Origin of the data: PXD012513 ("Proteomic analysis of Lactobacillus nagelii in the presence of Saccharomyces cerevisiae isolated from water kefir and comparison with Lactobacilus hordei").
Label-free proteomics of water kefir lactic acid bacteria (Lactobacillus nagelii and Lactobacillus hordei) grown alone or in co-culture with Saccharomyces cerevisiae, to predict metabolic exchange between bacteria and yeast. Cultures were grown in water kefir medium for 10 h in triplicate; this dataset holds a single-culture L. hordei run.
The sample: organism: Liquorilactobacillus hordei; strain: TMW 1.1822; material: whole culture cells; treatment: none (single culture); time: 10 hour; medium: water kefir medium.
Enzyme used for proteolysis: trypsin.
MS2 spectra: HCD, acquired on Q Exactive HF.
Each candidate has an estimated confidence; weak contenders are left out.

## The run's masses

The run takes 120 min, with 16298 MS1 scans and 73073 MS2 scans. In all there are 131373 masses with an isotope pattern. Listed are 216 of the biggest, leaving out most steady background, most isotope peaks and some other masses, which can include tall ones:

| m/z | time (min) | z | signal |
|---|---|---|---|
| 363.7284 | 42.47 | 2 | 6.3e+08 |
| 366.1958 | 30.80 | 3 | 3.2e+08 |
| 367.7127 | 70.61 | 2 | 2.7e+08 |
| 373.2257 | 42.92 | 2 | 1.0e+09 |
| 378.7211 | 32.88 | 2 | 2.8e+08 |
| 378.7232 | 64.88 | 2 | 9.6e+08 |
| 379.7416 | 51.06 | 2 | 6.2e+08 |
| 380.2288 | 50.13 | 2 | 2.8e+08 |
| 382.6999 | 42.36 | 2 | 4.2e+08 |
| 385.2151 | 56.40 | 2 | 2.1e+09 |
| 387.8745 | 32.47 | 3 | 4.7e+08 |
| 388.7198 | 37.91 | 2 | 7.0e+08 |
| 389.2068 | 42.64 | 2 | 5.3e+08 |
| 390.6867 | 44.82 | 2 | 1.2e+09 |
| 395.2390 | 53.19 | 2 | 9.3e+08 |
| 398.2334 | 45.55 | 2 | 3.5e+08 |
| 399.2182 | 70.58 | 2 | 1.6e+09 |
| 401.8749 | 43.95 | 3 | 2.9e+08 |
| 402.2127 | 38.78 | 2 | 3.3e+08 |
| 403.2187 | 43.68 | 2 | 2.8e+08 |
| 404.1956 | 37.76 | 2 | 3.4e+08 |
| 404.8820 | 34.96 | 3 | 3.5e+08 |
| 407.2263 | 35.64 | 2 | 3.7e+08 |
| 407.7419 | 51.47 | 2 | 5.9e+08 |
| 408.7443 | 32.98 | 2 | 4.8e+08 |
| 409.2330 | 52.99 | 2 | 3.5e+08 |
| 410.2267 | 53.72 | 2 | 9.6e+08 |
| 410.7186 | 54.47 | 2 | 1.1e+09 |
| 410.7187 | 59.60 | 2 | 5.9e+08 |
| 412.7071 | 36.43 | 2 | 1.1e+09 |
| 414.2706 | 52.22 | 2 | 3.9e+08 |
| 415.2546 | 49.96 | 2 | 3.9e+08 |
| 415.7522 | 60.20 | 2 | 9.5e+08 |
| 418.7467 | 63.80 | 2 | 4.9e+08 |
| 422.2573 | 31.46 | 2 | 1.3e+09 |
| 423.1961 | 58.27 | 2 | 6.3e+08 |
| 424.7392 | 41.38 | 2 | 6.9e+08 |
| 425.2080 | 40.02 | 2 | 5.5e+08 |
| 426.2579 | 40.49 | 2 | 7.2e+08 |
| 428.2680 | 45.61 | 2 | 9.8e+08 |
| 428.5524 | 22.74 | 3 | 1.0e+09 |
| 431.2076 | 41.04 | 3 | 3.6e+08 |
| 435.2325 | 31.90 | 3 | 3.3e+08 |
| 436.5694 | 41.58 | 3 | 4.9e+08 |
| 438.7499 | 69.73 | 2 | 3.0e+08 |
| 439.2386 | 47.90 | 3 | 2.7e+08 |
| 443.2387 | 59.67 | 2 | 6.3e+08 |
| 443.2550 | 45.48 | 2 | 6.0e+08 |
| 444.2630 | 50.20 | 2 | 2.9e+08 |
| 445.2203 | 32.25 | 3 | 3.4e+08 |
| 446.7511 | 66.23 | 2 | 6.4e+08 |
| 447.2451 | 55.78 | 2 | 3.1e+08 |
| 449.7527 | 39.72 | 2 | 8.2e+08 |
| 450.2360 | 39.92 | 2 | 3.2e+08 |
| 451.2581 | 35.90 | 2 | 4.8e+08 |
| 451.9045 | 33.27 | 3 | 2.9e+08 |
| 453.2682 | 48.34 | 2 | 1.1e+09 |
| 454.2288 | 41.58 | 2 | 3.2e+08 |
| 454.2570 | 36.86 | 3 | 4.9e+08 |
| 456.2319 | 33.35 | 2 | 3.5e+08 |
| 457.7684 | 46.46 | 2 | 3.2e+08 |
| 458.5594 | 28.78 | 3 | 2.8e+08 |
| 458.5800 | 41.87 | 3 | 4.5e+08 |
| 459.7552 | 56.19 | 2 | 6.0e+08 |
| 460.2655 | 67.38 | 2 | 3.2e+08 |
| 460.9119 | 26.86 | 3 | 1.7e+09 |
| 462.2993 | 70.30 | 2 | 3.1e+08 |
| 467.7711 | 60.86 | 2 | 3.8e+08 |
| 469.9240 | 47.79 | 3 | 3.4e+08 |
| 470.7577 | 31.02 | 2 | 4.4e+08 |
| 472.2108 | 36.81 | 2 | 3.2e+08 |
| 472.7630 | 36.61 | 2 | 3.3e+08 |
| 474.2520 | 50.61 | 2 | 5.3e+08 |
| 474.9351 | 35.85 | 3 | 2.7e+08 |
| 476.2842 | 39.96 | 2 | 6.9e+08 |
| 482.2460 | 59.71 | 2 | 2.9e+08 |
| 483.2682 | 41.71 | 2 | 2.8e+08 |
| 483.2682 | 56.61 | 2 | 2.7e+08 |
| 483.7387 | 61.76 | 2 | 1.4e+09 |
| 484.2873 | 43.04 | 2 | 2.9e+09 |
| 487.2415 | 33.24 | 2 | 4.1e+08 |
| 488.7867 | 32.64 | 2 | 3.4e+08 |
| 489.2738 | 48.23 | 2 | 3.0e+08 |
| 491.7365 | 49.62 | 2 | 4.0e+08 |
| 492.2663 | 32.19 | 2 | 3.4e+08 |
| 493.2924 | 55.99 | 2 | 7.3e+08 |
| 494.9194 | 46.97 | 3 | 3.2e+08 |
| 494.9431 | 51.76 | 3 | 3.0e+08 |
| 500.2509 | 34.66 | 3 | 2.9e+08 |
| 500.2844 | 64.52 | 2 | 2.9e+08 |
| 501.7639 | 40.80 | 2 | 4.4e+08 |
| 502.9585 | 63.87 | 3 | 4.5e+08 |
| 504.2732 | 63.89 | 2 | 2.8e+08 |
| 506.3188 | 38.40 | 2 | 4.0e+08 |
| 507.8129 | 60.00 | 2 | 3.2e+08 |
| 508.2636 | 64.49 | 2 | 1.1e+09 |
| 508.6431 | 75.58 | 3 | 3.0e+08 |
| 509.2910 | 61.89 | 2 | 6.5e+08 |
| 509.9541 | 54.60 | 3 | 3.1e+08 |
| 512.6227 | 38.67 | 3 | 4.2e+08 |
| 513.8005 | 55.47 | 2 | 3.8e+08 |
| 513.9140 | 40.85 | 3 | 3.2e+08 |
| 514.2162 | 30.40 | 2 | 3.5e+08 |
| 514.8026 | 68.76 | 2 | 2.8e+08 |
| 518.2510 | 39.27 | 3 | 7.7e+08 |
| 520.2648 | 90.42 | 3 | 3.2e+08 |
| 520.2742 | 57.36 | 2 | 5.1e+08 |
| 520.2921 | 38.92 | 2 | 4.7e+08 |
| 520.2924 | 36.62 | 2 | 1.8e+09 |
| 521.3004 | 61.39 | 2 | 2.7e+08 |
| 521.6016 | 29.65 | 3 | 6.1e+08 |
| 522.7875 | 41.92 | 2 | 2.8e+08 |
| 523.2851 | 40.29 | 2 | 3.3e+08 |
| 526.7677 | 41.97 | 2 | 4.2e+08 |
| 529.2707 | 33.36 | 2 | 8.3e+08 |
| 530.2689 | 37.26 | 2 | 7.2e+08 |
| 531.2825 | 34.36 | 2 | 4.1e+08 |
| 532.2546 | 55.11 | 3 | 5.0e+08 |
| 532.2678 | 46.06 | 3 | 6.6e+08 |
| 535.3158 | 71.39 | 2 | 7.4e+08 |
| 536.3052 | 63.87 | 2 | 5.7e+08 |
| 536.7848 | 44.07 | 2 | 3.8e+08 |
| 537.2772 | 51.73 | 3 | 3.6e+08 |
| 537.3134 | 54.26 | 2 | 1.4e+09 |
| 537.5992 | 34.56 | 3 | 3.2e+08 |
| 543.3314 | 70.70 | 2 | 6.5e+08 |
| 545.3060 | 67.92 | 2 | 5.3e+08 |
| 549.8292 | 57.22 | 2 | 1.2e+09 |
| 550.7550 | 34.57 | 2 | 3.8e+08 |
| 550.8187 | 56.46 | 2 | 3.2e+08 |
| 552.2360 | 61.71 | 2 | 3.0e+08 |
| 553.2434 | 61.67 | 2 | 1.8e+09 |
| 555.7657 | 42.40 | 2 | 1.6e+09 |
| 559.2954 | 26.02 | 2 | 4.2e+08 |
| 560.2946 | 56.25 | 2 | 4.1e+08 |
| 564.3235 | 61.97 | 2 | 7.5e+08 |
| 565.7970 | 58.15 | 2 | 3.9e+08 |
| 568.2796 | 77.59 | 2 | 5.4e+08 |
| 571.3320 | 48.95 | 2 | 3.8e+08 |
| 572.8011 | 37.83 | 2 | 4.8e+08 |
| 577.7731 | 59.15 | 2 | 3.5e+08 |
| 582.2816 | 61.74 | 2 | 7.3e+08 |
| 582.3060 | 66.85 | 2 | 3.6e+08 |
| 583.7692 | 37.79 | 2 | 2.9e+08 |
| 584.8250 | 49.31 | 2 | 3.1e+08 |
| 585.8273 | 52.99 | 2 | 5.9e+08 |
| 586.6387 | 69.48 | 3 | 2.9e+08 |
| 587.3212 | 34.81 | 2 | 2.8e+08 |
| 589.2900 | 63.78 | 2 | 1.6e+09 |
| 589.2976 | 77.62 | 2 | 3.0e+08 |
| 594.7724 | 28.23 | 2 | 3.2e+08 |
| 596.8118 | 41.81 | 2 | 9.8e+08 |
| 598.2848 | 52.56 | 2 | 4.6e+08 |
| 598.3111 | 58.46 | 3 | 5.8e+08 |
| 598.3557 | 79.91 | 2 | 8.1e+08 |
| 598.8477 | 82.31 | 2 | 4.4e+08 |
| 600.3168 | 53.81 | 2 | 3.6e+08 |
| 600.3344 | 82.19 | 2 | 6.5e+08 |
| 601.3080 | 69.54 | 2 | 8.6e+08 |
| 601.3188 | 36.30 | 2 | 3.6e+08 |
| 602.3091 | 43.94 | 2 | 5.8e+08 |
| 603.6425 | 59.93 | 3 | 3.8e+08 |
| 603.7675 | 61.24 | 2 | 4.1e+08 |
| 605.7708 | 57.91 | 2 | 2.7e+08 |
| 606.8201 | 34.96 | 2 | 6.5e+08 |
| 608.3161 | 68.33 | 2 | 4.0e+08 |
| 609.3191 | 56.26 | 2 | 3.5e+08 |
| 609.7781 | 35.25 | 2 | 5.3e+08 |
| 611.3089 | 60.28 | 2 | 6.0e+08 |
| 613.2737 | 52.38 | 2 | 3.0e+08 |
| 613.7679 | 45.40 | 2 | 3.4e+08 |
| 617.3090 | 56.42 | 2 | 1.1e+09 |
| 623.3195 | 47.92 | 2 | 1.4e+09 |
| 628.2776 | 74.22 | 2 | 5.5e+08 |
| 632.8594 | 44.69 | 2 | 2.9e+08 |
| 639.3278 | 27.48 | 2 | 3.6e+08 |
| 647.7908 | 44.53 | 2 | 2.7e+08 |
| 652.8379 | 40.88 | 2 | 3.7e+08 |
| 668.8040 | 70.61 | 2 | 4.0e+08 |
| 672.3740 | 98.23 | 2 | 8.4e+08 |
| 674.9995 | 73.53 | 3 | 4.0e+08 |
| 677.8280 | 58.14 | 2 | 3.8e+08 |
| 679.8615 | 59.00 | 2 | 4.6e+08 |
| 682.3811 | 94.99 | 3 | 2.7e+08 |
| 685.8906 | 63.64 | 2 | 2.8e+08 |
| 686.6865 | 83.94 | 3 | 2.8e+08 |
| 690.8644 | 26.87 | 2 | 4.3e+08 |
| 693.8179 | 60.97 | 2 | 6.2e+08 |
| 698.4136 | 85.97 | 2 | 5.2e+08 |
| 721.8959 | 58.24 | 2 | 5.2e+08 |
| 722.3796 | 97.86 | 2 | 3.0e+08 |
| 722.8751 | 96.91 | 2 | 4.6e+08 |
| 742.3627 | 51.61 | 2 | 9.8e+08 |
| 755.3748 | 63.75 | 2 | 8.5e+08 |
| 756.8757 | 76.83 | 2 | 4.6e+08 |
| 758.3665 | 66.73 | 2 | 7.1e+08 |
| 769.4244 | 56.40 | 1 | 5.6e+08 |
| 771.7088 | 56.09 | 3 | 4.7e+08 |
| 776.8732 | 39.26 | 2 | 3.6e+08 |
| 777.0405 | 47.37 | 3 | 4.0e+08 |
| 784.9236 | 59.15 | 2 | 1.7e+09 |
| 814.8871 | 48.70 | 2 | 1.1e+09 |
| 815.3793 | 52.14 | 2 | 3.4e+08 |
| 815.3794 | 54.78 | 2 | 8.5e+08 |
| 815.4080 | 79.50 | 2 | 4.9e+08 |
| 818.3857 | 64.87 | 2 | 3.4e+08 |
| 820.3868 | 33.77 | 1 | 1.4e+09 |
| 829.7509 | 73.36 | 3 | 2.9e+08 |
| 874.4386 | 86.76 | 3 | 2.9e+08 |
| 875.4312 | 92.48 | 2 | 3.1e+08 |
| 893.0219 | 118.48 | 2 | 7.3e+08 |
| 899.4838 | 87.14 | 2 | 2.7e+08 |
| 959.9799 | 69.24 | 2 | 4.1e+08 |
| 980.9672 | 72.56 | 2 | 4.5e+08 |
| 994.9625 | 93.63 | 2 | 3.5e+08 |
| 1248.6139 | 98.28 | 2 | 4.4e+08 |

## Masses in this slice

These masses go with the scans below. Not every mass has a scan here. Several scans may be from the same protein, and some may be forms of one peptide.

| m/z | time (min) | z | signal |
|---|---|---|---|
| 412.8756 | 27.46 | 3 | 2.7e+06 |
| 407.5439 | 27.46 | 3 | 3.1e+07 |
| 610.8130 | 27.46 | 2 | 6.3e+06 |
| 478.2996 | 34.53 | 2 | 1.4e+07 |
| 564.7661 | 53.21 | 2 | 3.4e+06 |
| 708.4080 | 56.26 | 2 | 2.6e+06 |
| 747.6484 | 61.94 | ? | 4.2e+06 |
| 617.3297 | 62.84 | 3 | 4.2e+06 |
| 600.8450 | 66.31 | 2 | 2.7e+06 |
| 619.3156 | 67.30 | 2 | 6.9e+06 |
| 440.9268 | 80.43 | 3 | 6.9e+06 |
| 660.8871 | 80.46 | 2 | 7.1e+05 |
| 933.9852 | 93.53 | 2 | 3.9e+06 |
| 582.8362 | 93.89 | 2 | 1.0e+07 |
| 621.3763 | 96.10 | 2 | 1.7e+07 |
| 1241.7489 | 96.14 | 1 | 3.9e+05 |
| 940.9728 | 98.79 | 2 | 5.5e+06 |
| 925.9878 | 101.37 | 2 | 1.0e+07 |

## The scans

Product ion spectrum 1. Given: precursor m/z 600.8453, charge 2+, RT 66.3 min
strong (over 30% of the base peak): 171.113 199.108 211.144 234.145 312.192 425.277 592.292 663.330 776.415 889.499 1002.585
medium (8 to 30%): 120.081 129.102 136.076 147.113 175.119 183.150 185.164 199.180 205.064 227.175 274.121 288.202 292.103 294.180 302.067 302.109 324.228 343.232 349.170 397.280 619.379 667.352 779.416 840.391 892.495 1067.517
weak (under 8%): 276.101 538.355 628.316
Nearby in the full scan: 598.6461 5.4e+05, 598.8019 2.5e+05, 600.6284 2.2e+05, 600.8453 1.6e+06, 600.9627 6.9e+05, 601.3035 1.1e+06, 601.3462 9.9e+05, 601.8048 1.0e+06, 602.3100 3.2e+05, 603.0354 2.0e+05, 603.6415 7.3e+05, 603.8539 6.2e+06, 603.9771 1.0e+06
Proposed peptide: TPIILAGSVDSK (99%)
Annotation: 129.102 = y1-H2O | 147.113 = y1 | 171.113 = a2 | 183.150 = int(PI-CO) | 199.108 = b2 | 199.180 = int(II-CO) | 211.144 = int(PI) | 227.175 = int(II) | 234.145 = y2 | 294.180 = b3-H2O | 312.192 = b3 | 324.228 = int(PII) | 349.170 = y3 | 397.280 = a4 | 425.277 = b4 | 538.355 = b5 | 592.292 = y6 | 663.330 = y7 | 776.415 = y8 | 889.499 = y9 | 1002.585 = y10

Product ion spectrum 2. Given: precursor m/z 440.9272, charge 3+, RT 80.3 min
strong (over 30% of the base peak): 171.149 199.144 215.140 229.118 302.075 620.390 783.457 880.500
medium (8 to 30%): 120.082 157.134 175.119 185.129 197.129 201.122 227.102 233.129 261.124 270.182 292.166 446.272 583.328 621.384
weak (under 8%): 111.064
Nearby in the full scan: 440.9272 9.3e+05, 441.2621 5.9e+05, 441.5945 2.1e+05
Proposed peptide: VVELPYGFIKR (99%)
Annotation: 120.082 = immonium F | 171.149 = a2 | 175.119 = y1 | 199.144 = b2 | 201.122 = int(VE-CO) | 229.118 = int(VE) | 233.129 = int(PY-CO) | 261.124 = int(PY) | 620.390 = y5 | 783.457 = y6 | 880.500 = y7

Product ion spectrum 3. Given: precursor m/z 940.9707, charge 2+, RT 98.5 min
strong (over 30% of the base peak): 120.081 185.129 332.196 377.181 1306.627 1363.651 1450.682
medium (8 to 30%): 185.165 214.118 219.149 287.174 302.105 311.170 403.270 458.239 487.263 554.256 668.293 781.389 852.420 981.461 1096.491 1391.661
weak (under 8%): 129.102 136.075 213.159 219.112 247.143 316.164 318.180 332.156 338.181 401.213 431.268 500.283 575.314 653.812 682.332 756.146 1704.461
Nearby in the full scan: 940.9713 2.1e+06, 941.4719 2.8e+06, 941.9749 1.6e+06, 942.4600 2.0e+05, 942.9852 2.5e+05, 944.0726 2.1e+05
Proposed peptide: IAFVSGPLDEAINSEYR (99%)
Annotation: 120.081 = immonium F | 136.075 = immonium Y | 185.129 = b2 | 219.112 = int(AF) | 219.149 = int(FV-CO) | 247.143 = int(FV) | 318.180 = int(AFV) | 332.196 = b3 | 338.181 = y2 | 403.270 = a4 | 431.268 = b4 | 500.283 = b5-H2O | 554.256 = y4 | 575.314 = b6 | 653.812 = y11++ | 668.293 = y5 | 682.332 = y12++ | 781.389 = y6 | 852.420 = y7 | 981.461 = y8 | 1096.491 = y9 | 1306.627 = y11 | 1363.651 = y12 | 1450.682 = y13

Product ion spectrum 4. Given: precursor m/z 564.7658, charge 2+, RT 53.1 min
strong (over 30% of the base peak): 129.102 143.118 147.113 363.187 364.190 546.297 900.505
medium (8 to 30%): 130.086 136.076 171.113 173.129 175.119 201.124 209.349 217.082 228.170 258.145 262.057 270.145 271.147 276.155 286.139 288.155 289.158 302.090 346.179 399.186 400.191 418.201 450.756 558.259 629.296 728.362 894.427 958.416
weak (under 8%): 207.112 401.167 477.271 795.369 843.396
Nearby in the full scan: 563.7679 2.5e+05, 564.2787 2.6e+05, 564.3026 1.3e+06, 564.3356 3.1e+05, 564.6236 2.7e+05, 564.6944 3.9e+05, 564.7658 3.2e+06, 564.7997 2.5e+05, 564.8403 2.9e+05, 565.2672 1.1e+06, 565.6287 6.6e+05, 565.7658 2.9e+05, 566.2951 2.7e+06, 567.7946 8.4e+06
Proposed peptide: GIDDVATM[Oxidation]YK (99%)
Annotation: 129.102 = y1-H2O | 130.086 = y1-NH3 | 136.076 = immonium Y | 143.118 = a2 | 147.113 = y1 | 171.113 = b2 | 258.145 = a3 | 286.139 = b3 | 401.167 = b4 | 558.259 = y4 | 629.296 = y5 | 728.362 = y6 | 843.396 = y7 | 958.416 = y8

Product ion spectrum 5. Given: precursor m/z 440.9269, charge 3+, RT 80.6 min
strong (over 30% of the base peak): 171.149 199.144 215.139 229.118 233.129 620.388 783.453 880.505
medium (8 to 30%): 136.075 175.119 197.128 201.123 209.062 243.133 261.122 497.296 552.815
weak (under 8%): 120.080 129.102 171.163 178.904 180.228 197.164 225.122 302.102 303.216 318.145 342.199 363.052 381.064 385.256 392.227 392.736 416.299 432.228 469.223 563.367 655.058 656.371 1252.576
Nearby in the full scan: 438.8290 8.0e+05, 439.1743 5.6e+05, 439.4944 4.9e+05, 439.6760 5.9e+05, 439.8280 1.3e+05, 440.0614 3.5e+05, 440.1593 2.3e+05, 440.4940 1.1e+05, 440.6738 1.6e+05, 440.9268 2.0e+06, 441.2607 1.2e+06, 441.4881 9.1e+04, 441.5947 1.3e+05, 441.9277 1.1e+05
The same precursor as scan 2 and at about the same time. The peaks in common include that scan's b2, y1, y5, y6 and y7.
Proposed peptide: VVELPYGFIKR (99%)
Annotation: 120.080 = immonium F | 136.075 = immonium Y | 171.149 = a2 | 175.119 = y1 | 199.144 = b2 | 201.123 = int(VE-CO) | 215.139 = int(EL-CO) | 225.122 = int(EL-H2O) | 229.118 = int(VE) | 233.129 = int(PY-CO) | 243.133 = int(EL) | 261.122 = int(PY) | 303.216 = y2 | 318.145 = int(PYG) | 392.227 = y6++ | 416.299 = y3 | 497.296 = y8++ | 552.815 = y9-H2O++ | 563.367 = y4 | 620.388 = y5 | 783.453 = y6 | 880.505 = y7

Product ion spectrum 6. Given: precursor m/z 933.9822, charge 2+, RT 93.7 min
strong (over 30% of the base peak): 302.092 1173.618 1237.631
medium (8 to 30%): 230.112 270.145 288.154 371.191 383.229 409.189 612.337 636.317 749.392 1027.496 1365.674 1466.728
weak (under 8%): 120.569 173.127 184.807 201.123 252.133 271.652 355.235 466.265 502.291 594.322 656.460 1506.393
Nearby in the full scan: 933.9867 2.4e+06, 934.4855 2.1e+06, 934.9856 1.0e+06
Proposed peptide: LSSITQPLYDIGAVSM[Oxidation]R (99%)
Annotation: 173.127 = a2 | 201.123 = b2 | 230.112 = int(TQ) | 270.145 = b3-H2O | 288.154 = b3 | 383.229 = b4-H2O | 409.189 = y3 | 502.291 = b5 | 612.337 = b6-H2O | 636.317 = y6 | 749.392 = y7 | 1027.496 = y9 | 1237.631 = y11 | 1365.674 = y12 | 1466.728 = y13

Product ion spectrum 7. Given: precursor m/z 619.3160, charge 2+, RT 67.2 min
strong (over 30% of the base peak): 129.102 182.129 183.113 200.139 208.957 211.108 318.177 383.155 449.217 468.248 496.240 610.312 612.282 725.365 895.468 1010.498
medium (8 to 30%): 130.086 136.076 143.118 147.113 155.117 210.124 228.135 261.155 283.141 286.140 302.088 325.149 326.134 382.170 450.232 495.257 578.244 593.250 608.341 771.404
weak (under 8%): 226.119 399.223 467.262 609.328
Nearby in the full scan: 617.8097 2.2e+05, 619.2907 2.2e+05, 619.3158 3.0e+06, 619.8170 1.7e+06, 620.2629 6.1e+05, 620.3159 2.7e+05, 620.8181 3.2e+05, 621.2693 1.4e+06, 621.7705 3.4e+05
Proposed peptide: QVDGIIYMGNK (99%)
Annotation: 129.102 = y1-H2O | 130.086 = y1-NH3 | 136.076 = immonium Y | 147.113 = y1 | 200.139 = a2 | 210.124 = b2-H2O | 211.108 = b2-NH3 | 228.135 = b2 | 261.155 = y2 | 286.140 = int(DGI) | 318.177 = y3 | 325.149 = b3-H2O | 326.134 = b3-NH3 | 382.170 = b4-H2O | 383.155 = b4-NH3 | 399.223 = int(DGII) | 449.217 = y4 | 495.257 = b5-H2O | 496.240 = b5-NH3 | 608.341 = b6-H2O | 609.328 = b6-NH3 | 610.312 = parent-H2O++ | 612.282 = y5 | 725.365 = y6 | 771.404 = b7-H2O | 895.468 = y8 | 1010.498 = y9

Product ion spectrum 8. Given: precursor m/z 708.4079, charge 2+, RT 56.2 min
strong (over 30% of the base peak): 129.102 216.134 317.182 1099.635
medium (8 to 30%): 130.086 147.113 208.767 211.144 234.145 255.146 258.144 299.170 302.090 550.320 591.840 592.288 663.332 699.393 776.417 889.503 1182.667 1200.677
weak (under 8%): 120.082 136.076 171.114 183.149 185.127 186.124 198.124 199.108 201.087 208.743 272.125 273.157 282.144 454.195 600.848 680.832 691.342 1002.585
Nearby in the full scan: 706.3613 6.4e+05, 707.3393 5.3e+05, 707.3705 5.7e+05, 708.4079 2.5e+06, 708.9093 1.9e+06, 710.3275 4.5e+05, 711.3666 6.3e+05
Relative to scan 1, the neutral mass is about 215.13 Da heavier. Shared peaks include that scan's y1, y2, y6, y7, y8, y9 and y10.
Proposed peptide: SKTPIILAGSVDSK (99%)
Annotation: 129.102 = y1-H2O | 130.086 = y1-NH3 | 147.113 = y1 | 183.149 = int(PI-CO) | 185.127 = int(LA) | 198.124 = b2-H2O | 199.108 = b2-NH3 | 211.144 = int(PI) | 216.134 = b2 | 234.145 = y2 | 299.170 = b3-H2O | 317.182 = b3 | 550.320 = y11++ | 591.840 = b12++ | 592.288 = y6 | 600.848 = y12++ | 663.332 = y7 | 776.417 = y8 | 889.503 = y9 | 1002.585 = y10 | 1099.635 = y11 | 1182.667 = b12 | 1200.677 = y12

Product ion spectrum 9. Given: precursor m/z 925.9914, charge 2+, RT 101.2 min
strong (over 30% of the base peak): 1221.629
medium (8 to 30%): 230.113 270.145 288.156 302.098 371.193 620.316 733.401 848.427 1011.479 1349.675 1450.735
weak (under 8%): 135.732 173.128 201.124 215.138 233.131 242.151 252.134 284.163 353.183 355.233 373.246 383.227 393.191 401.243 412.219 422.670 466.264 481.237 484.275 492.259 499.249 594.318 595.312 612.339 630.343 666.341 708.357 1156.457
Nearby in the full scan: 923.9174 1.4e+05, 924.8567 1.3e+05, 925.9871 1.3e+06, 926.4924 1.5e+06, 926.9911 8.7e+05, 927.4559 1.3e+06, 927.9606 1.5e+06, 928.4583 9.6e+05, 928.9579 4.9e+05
Compared with scan 6, this peptide measures about 15.98 Da lighter. Shared peaks include scan 6's b2 and b3. Shifted by that mass: that scan's y7 to 733.401, y11 to 1221.629, y12 to 1349.675, y13 to 1450.735.
Proposed peptide: LSSITQPLYDIGAVSMR (99%)
Annotation: 173.128 = a2 | 201.124 = b2 | 215.138 = int(IT) | 230.113 = int(TQ) | 242.151 = int(IGA) | 270.145 = b3-H2O | 288.156 = b3 | 373.246 = a4 | 383.227 = b4-H2O | 393.191 = y3 | 401.243 = b4 | 484.275 = b5-H2O | 492.259 = y4 | 612.339 = b6-H2O | 620.316 = y6 | 630.343 = b6 | 666.341 = y12-H2O++ | 733.401 = y7 | 848.427 = y8 | 1011.479 = y9 | 1221.629 = y11 | 1349.675 = y12 | 1450.735 = y13

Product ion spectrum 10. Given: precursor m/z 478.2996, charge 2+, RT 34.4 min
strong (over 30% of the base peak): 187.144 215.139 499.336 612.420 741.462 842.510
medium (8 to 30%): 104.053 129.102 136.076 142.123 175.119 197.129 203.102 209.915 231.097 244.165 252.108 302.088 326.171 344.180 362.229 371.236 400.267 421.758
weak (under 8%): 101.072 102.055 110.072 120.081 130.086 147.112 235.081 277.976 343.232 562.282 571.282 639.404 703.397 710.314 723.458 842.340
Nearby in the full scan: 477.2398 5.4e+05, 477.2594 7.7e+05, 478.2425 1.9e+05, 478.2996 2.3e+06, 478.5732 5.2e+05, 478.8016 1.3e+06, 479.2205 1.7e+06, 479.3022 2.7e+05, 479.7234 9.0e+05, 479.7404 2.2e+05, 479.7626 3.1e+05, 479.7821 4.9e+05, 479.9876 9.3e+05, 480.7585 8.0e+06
Proposed peptide: ITEIVRPK (99%)
Annotation: 102.055 = immonium E | 129.102 = y1-H2O | 130.086 = y1-NH3 | 147.112 = y1 | 187.144 = a2 | 197.129 = b2-H2O | 203.102 = int(TE-CO) | 215.139 = b2 | 231.097 = int(TE) | 244.165 = y2 | 326.171 = b3-H2O | 344.180 = b3 | 362.229 = y6-H2O++ | 371.236 = y6++ | 400.267 = y3 | 421.758 = y7++ | 499.336 = y4 | 612.420 = y5 | 723.458 = y6-H2O | 741.462 = y6 | 842.510 = y7

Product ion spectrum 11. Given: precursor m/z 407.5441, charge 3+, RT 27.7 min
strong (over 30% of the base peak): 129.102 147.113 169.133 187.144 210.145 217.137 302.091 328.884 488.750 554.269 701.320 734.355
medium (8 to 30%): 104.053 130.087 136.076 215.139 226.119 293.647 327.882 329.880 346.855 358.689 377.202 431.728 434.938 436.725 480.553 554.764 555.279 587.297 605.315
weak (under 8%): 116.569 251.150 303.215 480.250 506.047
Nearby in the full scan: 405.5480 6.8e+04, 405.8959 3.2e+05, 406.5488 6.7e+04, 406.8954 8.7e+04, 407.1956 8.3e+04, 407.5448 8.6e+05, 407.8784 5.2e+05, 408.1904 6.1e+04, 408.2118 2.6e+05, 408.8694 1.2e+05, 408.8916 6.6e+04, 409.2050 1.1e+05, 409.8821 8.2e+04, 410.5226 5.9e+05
Proposed peptide: LMNKEEVTEK (99%)
Annotation: 104.053 = immonium M | 129.102 = y1-H2O | 130.087 = y1-NH3 | 147.113 = y1 | 217.137 = a2 | 377.202 = y3 | 431.728 = y7++ | 488.750 = y8++ | 554.269 = y9++ | 587.297 = y5-H2O | 605.315 = y5 | 734.355 = y6

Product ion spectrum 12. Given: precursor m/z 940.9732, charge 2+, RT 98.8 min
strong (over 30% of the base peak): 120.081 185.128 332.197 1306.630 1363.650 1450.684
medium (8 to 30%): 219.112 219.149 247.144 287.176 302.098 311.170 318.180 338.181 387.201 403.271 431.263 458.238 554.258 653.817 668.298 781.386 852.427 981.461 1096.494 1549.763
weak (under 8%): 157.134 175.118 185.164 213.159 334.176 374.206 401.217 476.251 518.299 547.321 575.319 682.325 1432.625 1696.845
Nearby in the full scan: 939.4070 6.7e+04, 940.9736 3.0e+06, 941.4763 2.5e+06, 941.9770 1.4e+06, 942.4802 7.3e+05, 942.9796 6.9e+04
Same precursor as scan 3 and at about the same time. The peaks in common include scan 3's y7, y8, y9, y11, y11++, y12, y12++ and y13.
Proposed peptide: IAFVSGPLDEAINSEYR (99%)
Annotation: 120.081 = immonium F | 157.134 = a2 | 175.118 = y1 | 185.128 = b2 | 219.112 = int(AF) | 219.149 = int(FV-CO) | 247.144 = int(FV) | 318.180 = int(AFV) | 332.197 = b3 | 334.176 = int(FVS) | 338.181 = y2 | 403.271 = a4 | 431.263 = b4 | 518.299 = b5 | 547.321 = a6 | 554.258 = y4 | 575.319 = b6 | 653.817 = y11++ | 668.298 = y5 | 682.325 = y12++ | 781.386 = y6 | 852.427 = y7 | 981.461 = y8 | 1096.494 = y9 | 1306.630 = y11 | 1363.650 = y12 | 1450.684 = y13 | 1549.763 = y14

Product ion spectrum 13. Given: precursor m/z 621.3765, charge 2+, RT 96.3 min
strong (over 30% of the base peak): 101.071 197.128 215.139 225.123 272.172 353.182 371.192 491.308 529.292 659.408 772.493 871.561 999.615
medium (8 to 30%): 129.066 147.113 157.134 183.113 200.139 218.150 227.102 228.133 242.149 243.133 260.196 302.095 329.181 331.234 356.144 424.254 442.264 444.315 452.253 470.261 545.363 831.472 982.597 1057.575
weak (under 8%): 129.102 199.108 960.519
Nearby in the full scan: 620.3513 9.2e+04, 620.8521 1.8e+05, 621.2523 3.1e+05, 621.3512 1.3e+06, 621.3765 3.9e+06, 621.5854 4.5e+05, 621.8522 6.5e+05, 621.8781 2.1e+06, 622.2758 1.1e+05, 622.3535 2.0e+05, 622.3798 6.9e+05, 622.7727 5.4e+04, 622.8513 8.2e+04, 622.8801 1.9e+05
Proposed peptide: EIQVLNTLLAK (99%)
Annotation: 101.071 = immonium Q | 129.102 = y1-H2O | 147.113 = y1 | 200.139 = y2-H2O | 215.139 = a2 | 218.150 = y2 | 225.123 = b2-H2O | 228.133 = int(QV) | 242.149 = int(IQ) | 243.133 = b2 | 329.181 = int(LNT) | 331.234 = y3 | 353.182 = b3-H2O | 371.192 = b3 | 442.264 = a4 | 444.315 = y4 | 452.253 = b4-H2O | 470.261 = b4 | 491.308 = y9-H2O++ | 545.363 = y5 | 659.408 = y6 | 772.493 = y7 | 871.561 = y8 | 982.597 = y9-NH3 | 999.615 = y9

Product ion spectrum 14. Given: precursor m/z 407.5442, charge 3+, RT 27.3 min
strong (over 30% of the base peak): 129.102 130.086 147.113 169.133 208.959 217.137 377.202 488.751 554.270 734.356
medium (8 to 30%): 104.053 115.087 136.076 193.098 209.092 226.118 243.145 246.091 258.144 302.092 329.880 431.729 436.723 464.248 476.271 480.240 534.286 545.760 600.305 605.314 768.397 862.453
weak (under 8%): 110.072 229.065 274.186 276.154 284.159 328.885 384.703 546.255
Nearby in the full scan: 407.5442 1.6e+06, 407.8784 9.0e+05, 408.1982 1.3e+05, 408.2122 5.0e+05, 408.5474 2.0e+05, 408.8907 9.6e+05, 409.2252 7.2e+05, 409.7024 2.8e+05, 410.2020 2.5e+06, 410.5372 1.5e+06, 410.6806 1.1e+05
The same precursor as scan 11 and at about the same time. The peaks in common include scan 11's y1, y3, y5, y6, y7++, y8++ and y9++.
Proposed peptide: LMNKEEVTEK (99%)
Annotation: 104.053 = immonium M | 129.102 = y1-H2O | 130.086 = y1-NH3 | 147.113 = y1 | 217.137 = a2 | 243.145 = int(NK) | 246.091 = int(MN) | 258.144 = y2-H2O | 276.154 = y2 | 377.202 = y3 | 431.729 = y7++ | 476.271 = y4 | 480.240 = y8-NH3++ | 488.751 = y8++ | 545.760 = y9-NH3++ | 554.270 = y9++ | 605.314 = y5 | 734.356 = y6 | 862.453 = y7

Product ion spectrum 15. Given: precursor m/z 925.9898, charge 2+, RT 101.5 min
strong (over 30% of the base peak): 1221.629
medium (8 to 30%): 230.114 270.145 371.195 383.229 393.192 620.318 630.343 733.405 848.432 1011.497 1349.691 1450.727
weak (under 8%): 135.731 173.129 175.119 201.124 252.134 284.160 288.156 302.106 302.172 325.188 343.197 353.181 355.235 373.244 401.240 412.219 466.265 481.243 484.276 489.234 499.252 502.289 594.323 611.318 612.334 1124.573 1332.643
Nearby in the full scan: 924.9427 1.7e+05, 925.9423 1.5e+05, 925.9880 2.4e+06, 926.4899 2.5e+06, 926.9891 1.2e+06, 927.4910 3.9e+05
Same precursor as scan 9 and at about the same time. Shared peaks include that scan's y3, y6, y7, y8, y9, y11, y12 and y13.
Proposed peptide: LSSITQPLYDIGAVSMR (99%)
Annotation: 173.129 = a2 | 175.119 = y1 | 201.124 = b2 | 230.114 = int(TQ) | 270.145 = b3-H2O | 284.160 = int(SIT-H2O) | 288.156 = b3 | 302.172 = int(SIT) | 325.188 = int(ITQ-H2O) | 343.197 = int(ITQ) | 373.244 = a4 | 383.229 = b4-H2O | 393.192 = y3 | 401.240 = b4 | 484.276 = b5-H2O | 489.234 = int(PLYD) | 502.289 = b5 | 611.318 = y11++ | 612.334 = b6-H2O | 620.318 = y6 | 630.343 = b6 | 733.405 = y7 | 848.432 = y8 | 1011.497 = y9 | 1124.573 = y10 | 1221.629 = y11 | 1349.691 = y12 | 1450.727 = y13

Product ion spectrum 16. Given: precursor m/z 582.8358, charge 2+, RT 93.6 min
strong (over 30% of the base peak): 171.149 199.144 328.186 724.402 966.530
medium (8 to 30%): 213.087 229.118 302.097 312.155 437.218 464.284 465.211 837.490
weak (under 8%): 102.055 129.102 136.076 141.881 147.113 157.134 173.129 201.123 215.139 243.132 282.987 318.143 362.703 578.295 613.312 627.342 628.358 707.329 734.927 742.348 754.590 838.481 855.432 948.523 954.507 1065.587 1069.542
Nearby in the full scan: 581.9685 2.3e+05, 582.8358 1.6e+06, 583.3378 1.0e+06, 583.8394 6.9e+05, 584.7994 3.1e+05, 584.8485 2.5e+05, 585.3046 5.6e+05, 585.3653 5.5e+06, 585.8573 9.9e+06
Against scan 5, this peptide measures about 156.10 Da lighter. Recurring here: scan 5's b2. Moved by the same mass: that scan's y2 to 147.113 (y1 here), y5 to 464.284 (y4 here), y6 to 627.342 (y5 here), y7 to 724.402 (y6 here).
Proposed peptide: VVELPYGFIK (99%)
Annotation: 102.055 = immonium E | 129.102 = y1-H2O | 136.076 = immonium Y | 147.113 = y1 | 171.149 = a2 | 199.144 = b2 | 201.123 = int(VE-CO) | 215.139 = int(EL-CO) | 229.118 = int(VE) | 243.132 = int(EL) | 318.143 = int(PYG) | 328.186 = b3 | 362.703 = y6++ | 464.284 = y4 | 465.211 = int(PYGF) | 578.295 = int(PYGFI) | 627.342 = y5 | 724.402 = y6 | 837.490 = y7 | 948.523 = y8-H2O | 966.530 = y8 | 1065.587 = y9

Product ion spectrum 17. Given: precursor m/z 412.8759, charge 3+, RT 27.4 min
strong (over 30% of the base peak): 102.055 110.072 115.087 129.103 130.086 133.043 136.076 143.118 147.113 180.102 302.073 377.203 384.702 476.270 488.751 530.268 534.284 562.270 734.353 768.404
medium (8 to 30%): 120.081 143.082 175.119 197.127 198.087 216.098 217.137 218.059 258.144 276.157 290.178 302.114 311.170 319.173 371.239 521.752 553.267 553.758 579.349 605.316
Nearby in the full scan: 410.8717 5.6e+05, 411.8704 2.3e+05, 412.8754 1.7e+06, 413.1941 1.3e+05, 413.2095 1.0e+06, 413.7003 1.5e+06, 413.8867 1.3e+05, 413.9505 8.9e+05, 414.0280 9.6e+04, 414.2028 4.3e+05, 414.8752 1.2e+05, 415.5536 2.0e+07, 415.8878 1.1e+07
Compared with scan 14, the neutral mass is about 16.00 Da heavier. The peaks in common include that scan's y1, y2, y3, y4, y5, y6 and y8++. Moved by the same mass, divided by the ion's charge: scan 14's y9++ to 562.270.
Proposed peptide: LM[Oxidation]NKEEVTEK (99%)
Annotation: 102.055 = immonium E | 129.103 = y1-H2O | 130.086 = y1-NH3 | 147.113 = y1 | 180.102 = y3-H2O++ | 197.127 = b2-CH4SO | 258.144 = y2-H2O | 276.157 = y2 | 311.170 = b3-CH4SO | 377.203 = y3 | 476.270 = y4 | 488.751 = y8++ | 530.268 = y9-CH4SO++ | 553.267 = y9-H2O++ | 553.758 = y9-NH3++ | 562.270 = y9++ | 605.316 = y5 | 734.353 = y6

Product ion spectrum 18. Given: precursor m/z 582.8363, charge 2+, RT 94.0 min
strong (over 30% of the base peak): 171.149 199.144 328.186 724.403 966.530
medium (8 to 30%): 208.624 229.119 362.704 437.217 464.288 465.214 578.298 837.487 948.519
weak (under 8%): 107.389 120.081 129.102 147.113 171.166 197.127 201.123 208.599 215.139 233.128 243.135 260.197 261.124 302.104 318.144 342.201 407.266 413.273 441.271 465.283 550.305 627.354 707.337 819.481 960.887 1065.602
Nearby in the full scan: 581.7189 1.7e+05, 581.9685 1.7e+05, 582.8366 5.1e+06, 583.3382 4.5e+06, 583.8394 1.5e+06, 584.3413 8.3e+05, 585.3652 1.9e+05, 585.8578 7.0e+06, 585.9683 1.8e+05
The same precursor as scan 16 and at about the same time. The peaks in common include that scan's y1, y4, y5, y6, y6++, y7, y8 and y9.
Proposed peptide: VVELPYGFIK (99%)
Annotation: 120.081 = immonium F | 129.102 = y1-H2O | 147.113 = y1 | 171.149 = a2 | 199.144 = b2 | 201.123 = int(VE-CO) | 215.139 = int(EL-CO) | 229.119 = int(VE) | 233.128 = int(PY-CO) | 243.135 = int(EL) | 260.197 = y2 | 261.124 = int(PY) | 318.144 = int(PYG) | 328.186 = b3 | 342.201 = int(VEL) | 362.704 = y6++ | 407.266 = y3 | 413.273 = a4 | 441.271 = b4 | 464.288 = y4 | 465.214 = int(PYGF) | 578.298 = int(PYGFI) | 627.354 = y5 | 724.403 = y6 | 837.487 = y7 | 948.519 = y8-H2O | 966.530 = y8 | 1065.602 = y9

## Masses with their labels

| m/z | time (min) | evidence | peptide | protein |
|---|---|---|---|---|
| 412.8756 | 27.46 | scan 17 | LM[Oxidation]NKEEVTEK | Catabolite control protein A (A0A3Q8CM99) |
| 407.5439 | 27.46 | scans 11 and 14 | LMNKEEVTEK | Catabolite control protein A (A0A3Q8CM99) |
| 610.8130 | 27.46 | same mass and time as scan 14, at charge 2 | LMNKEEVTEK | Catabolite control protein A (A0A3Q8CM99) |
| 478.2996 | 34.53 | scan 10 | ITEIVRPK | Catabolite control protein A (A0A3Q8CM99) |
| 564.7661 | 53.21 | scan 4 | GIDDVATM[Oxidation]YK | Catabolite control protein A (A0A3Q8CM99) |
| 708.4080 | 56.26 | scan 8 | SKTPIILAGSVDSK | Catabolite control protein A (A0A3Q8CM99) |
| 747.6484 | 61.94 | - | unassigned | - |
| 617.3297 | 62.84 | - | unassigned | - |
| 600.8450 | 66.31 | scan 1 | TPIILAGSVDSK | Catabolite control protein A (A0A3Q8CM99) |
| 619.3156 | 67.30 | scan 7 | QVDGIIYMGNK | Catabolite control protein A (A0A3Q8CM99) |
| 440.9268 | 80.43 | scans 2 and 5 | VVELPYGFIKR | Catabolite control protein A (A0A3Q8CM99) |
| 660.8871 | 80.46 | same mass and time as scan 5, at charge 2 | VVELPYGFIKR | Catabolite control protein A (A0A3Q8CM99) |
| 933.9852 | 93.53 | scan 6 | LSSITQPLYDIGAVSM[Oxidation]R | Catabolite control protein A (A0A3Q8CM99) |
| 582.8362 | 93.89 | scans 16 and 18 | VVELPYGFIK | Catabolite control protein A (A0A3Q8CM99) |
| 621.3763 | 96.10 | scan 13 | EIQVLNTLLAK | Catabolite control protein A (A0A3Q8CM99) |
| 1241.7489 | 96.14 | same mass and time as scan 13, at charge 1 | EIQVLNTLLAK | Catabolite control protein A (A0A3Q8CM99) |
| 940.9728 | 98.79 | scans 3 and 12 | IAFVSGPLDEAINSEYR | Catabolite control protein A (A0A3Q8CM99) |
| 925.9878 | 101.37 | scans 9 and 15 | LSSITQPLYDIGAVSMR | Catabolite control protein A (A0A3Q8CM99) |

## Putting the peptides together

- Scans 1, 2, 3, 4, 5, 6, 7, 8, 9, 10, 11, 12, 13, 14, 15, 16, 17 and 18: 11 peptides of Catabolite control protein A (BSQ49_08320, A0A3Q8CM99, Liquorilactobacillus hordei). These scans cover residues 84-93, 108-129, 141-154, 183-199, 280-304 and 309-329 of its 333 residues.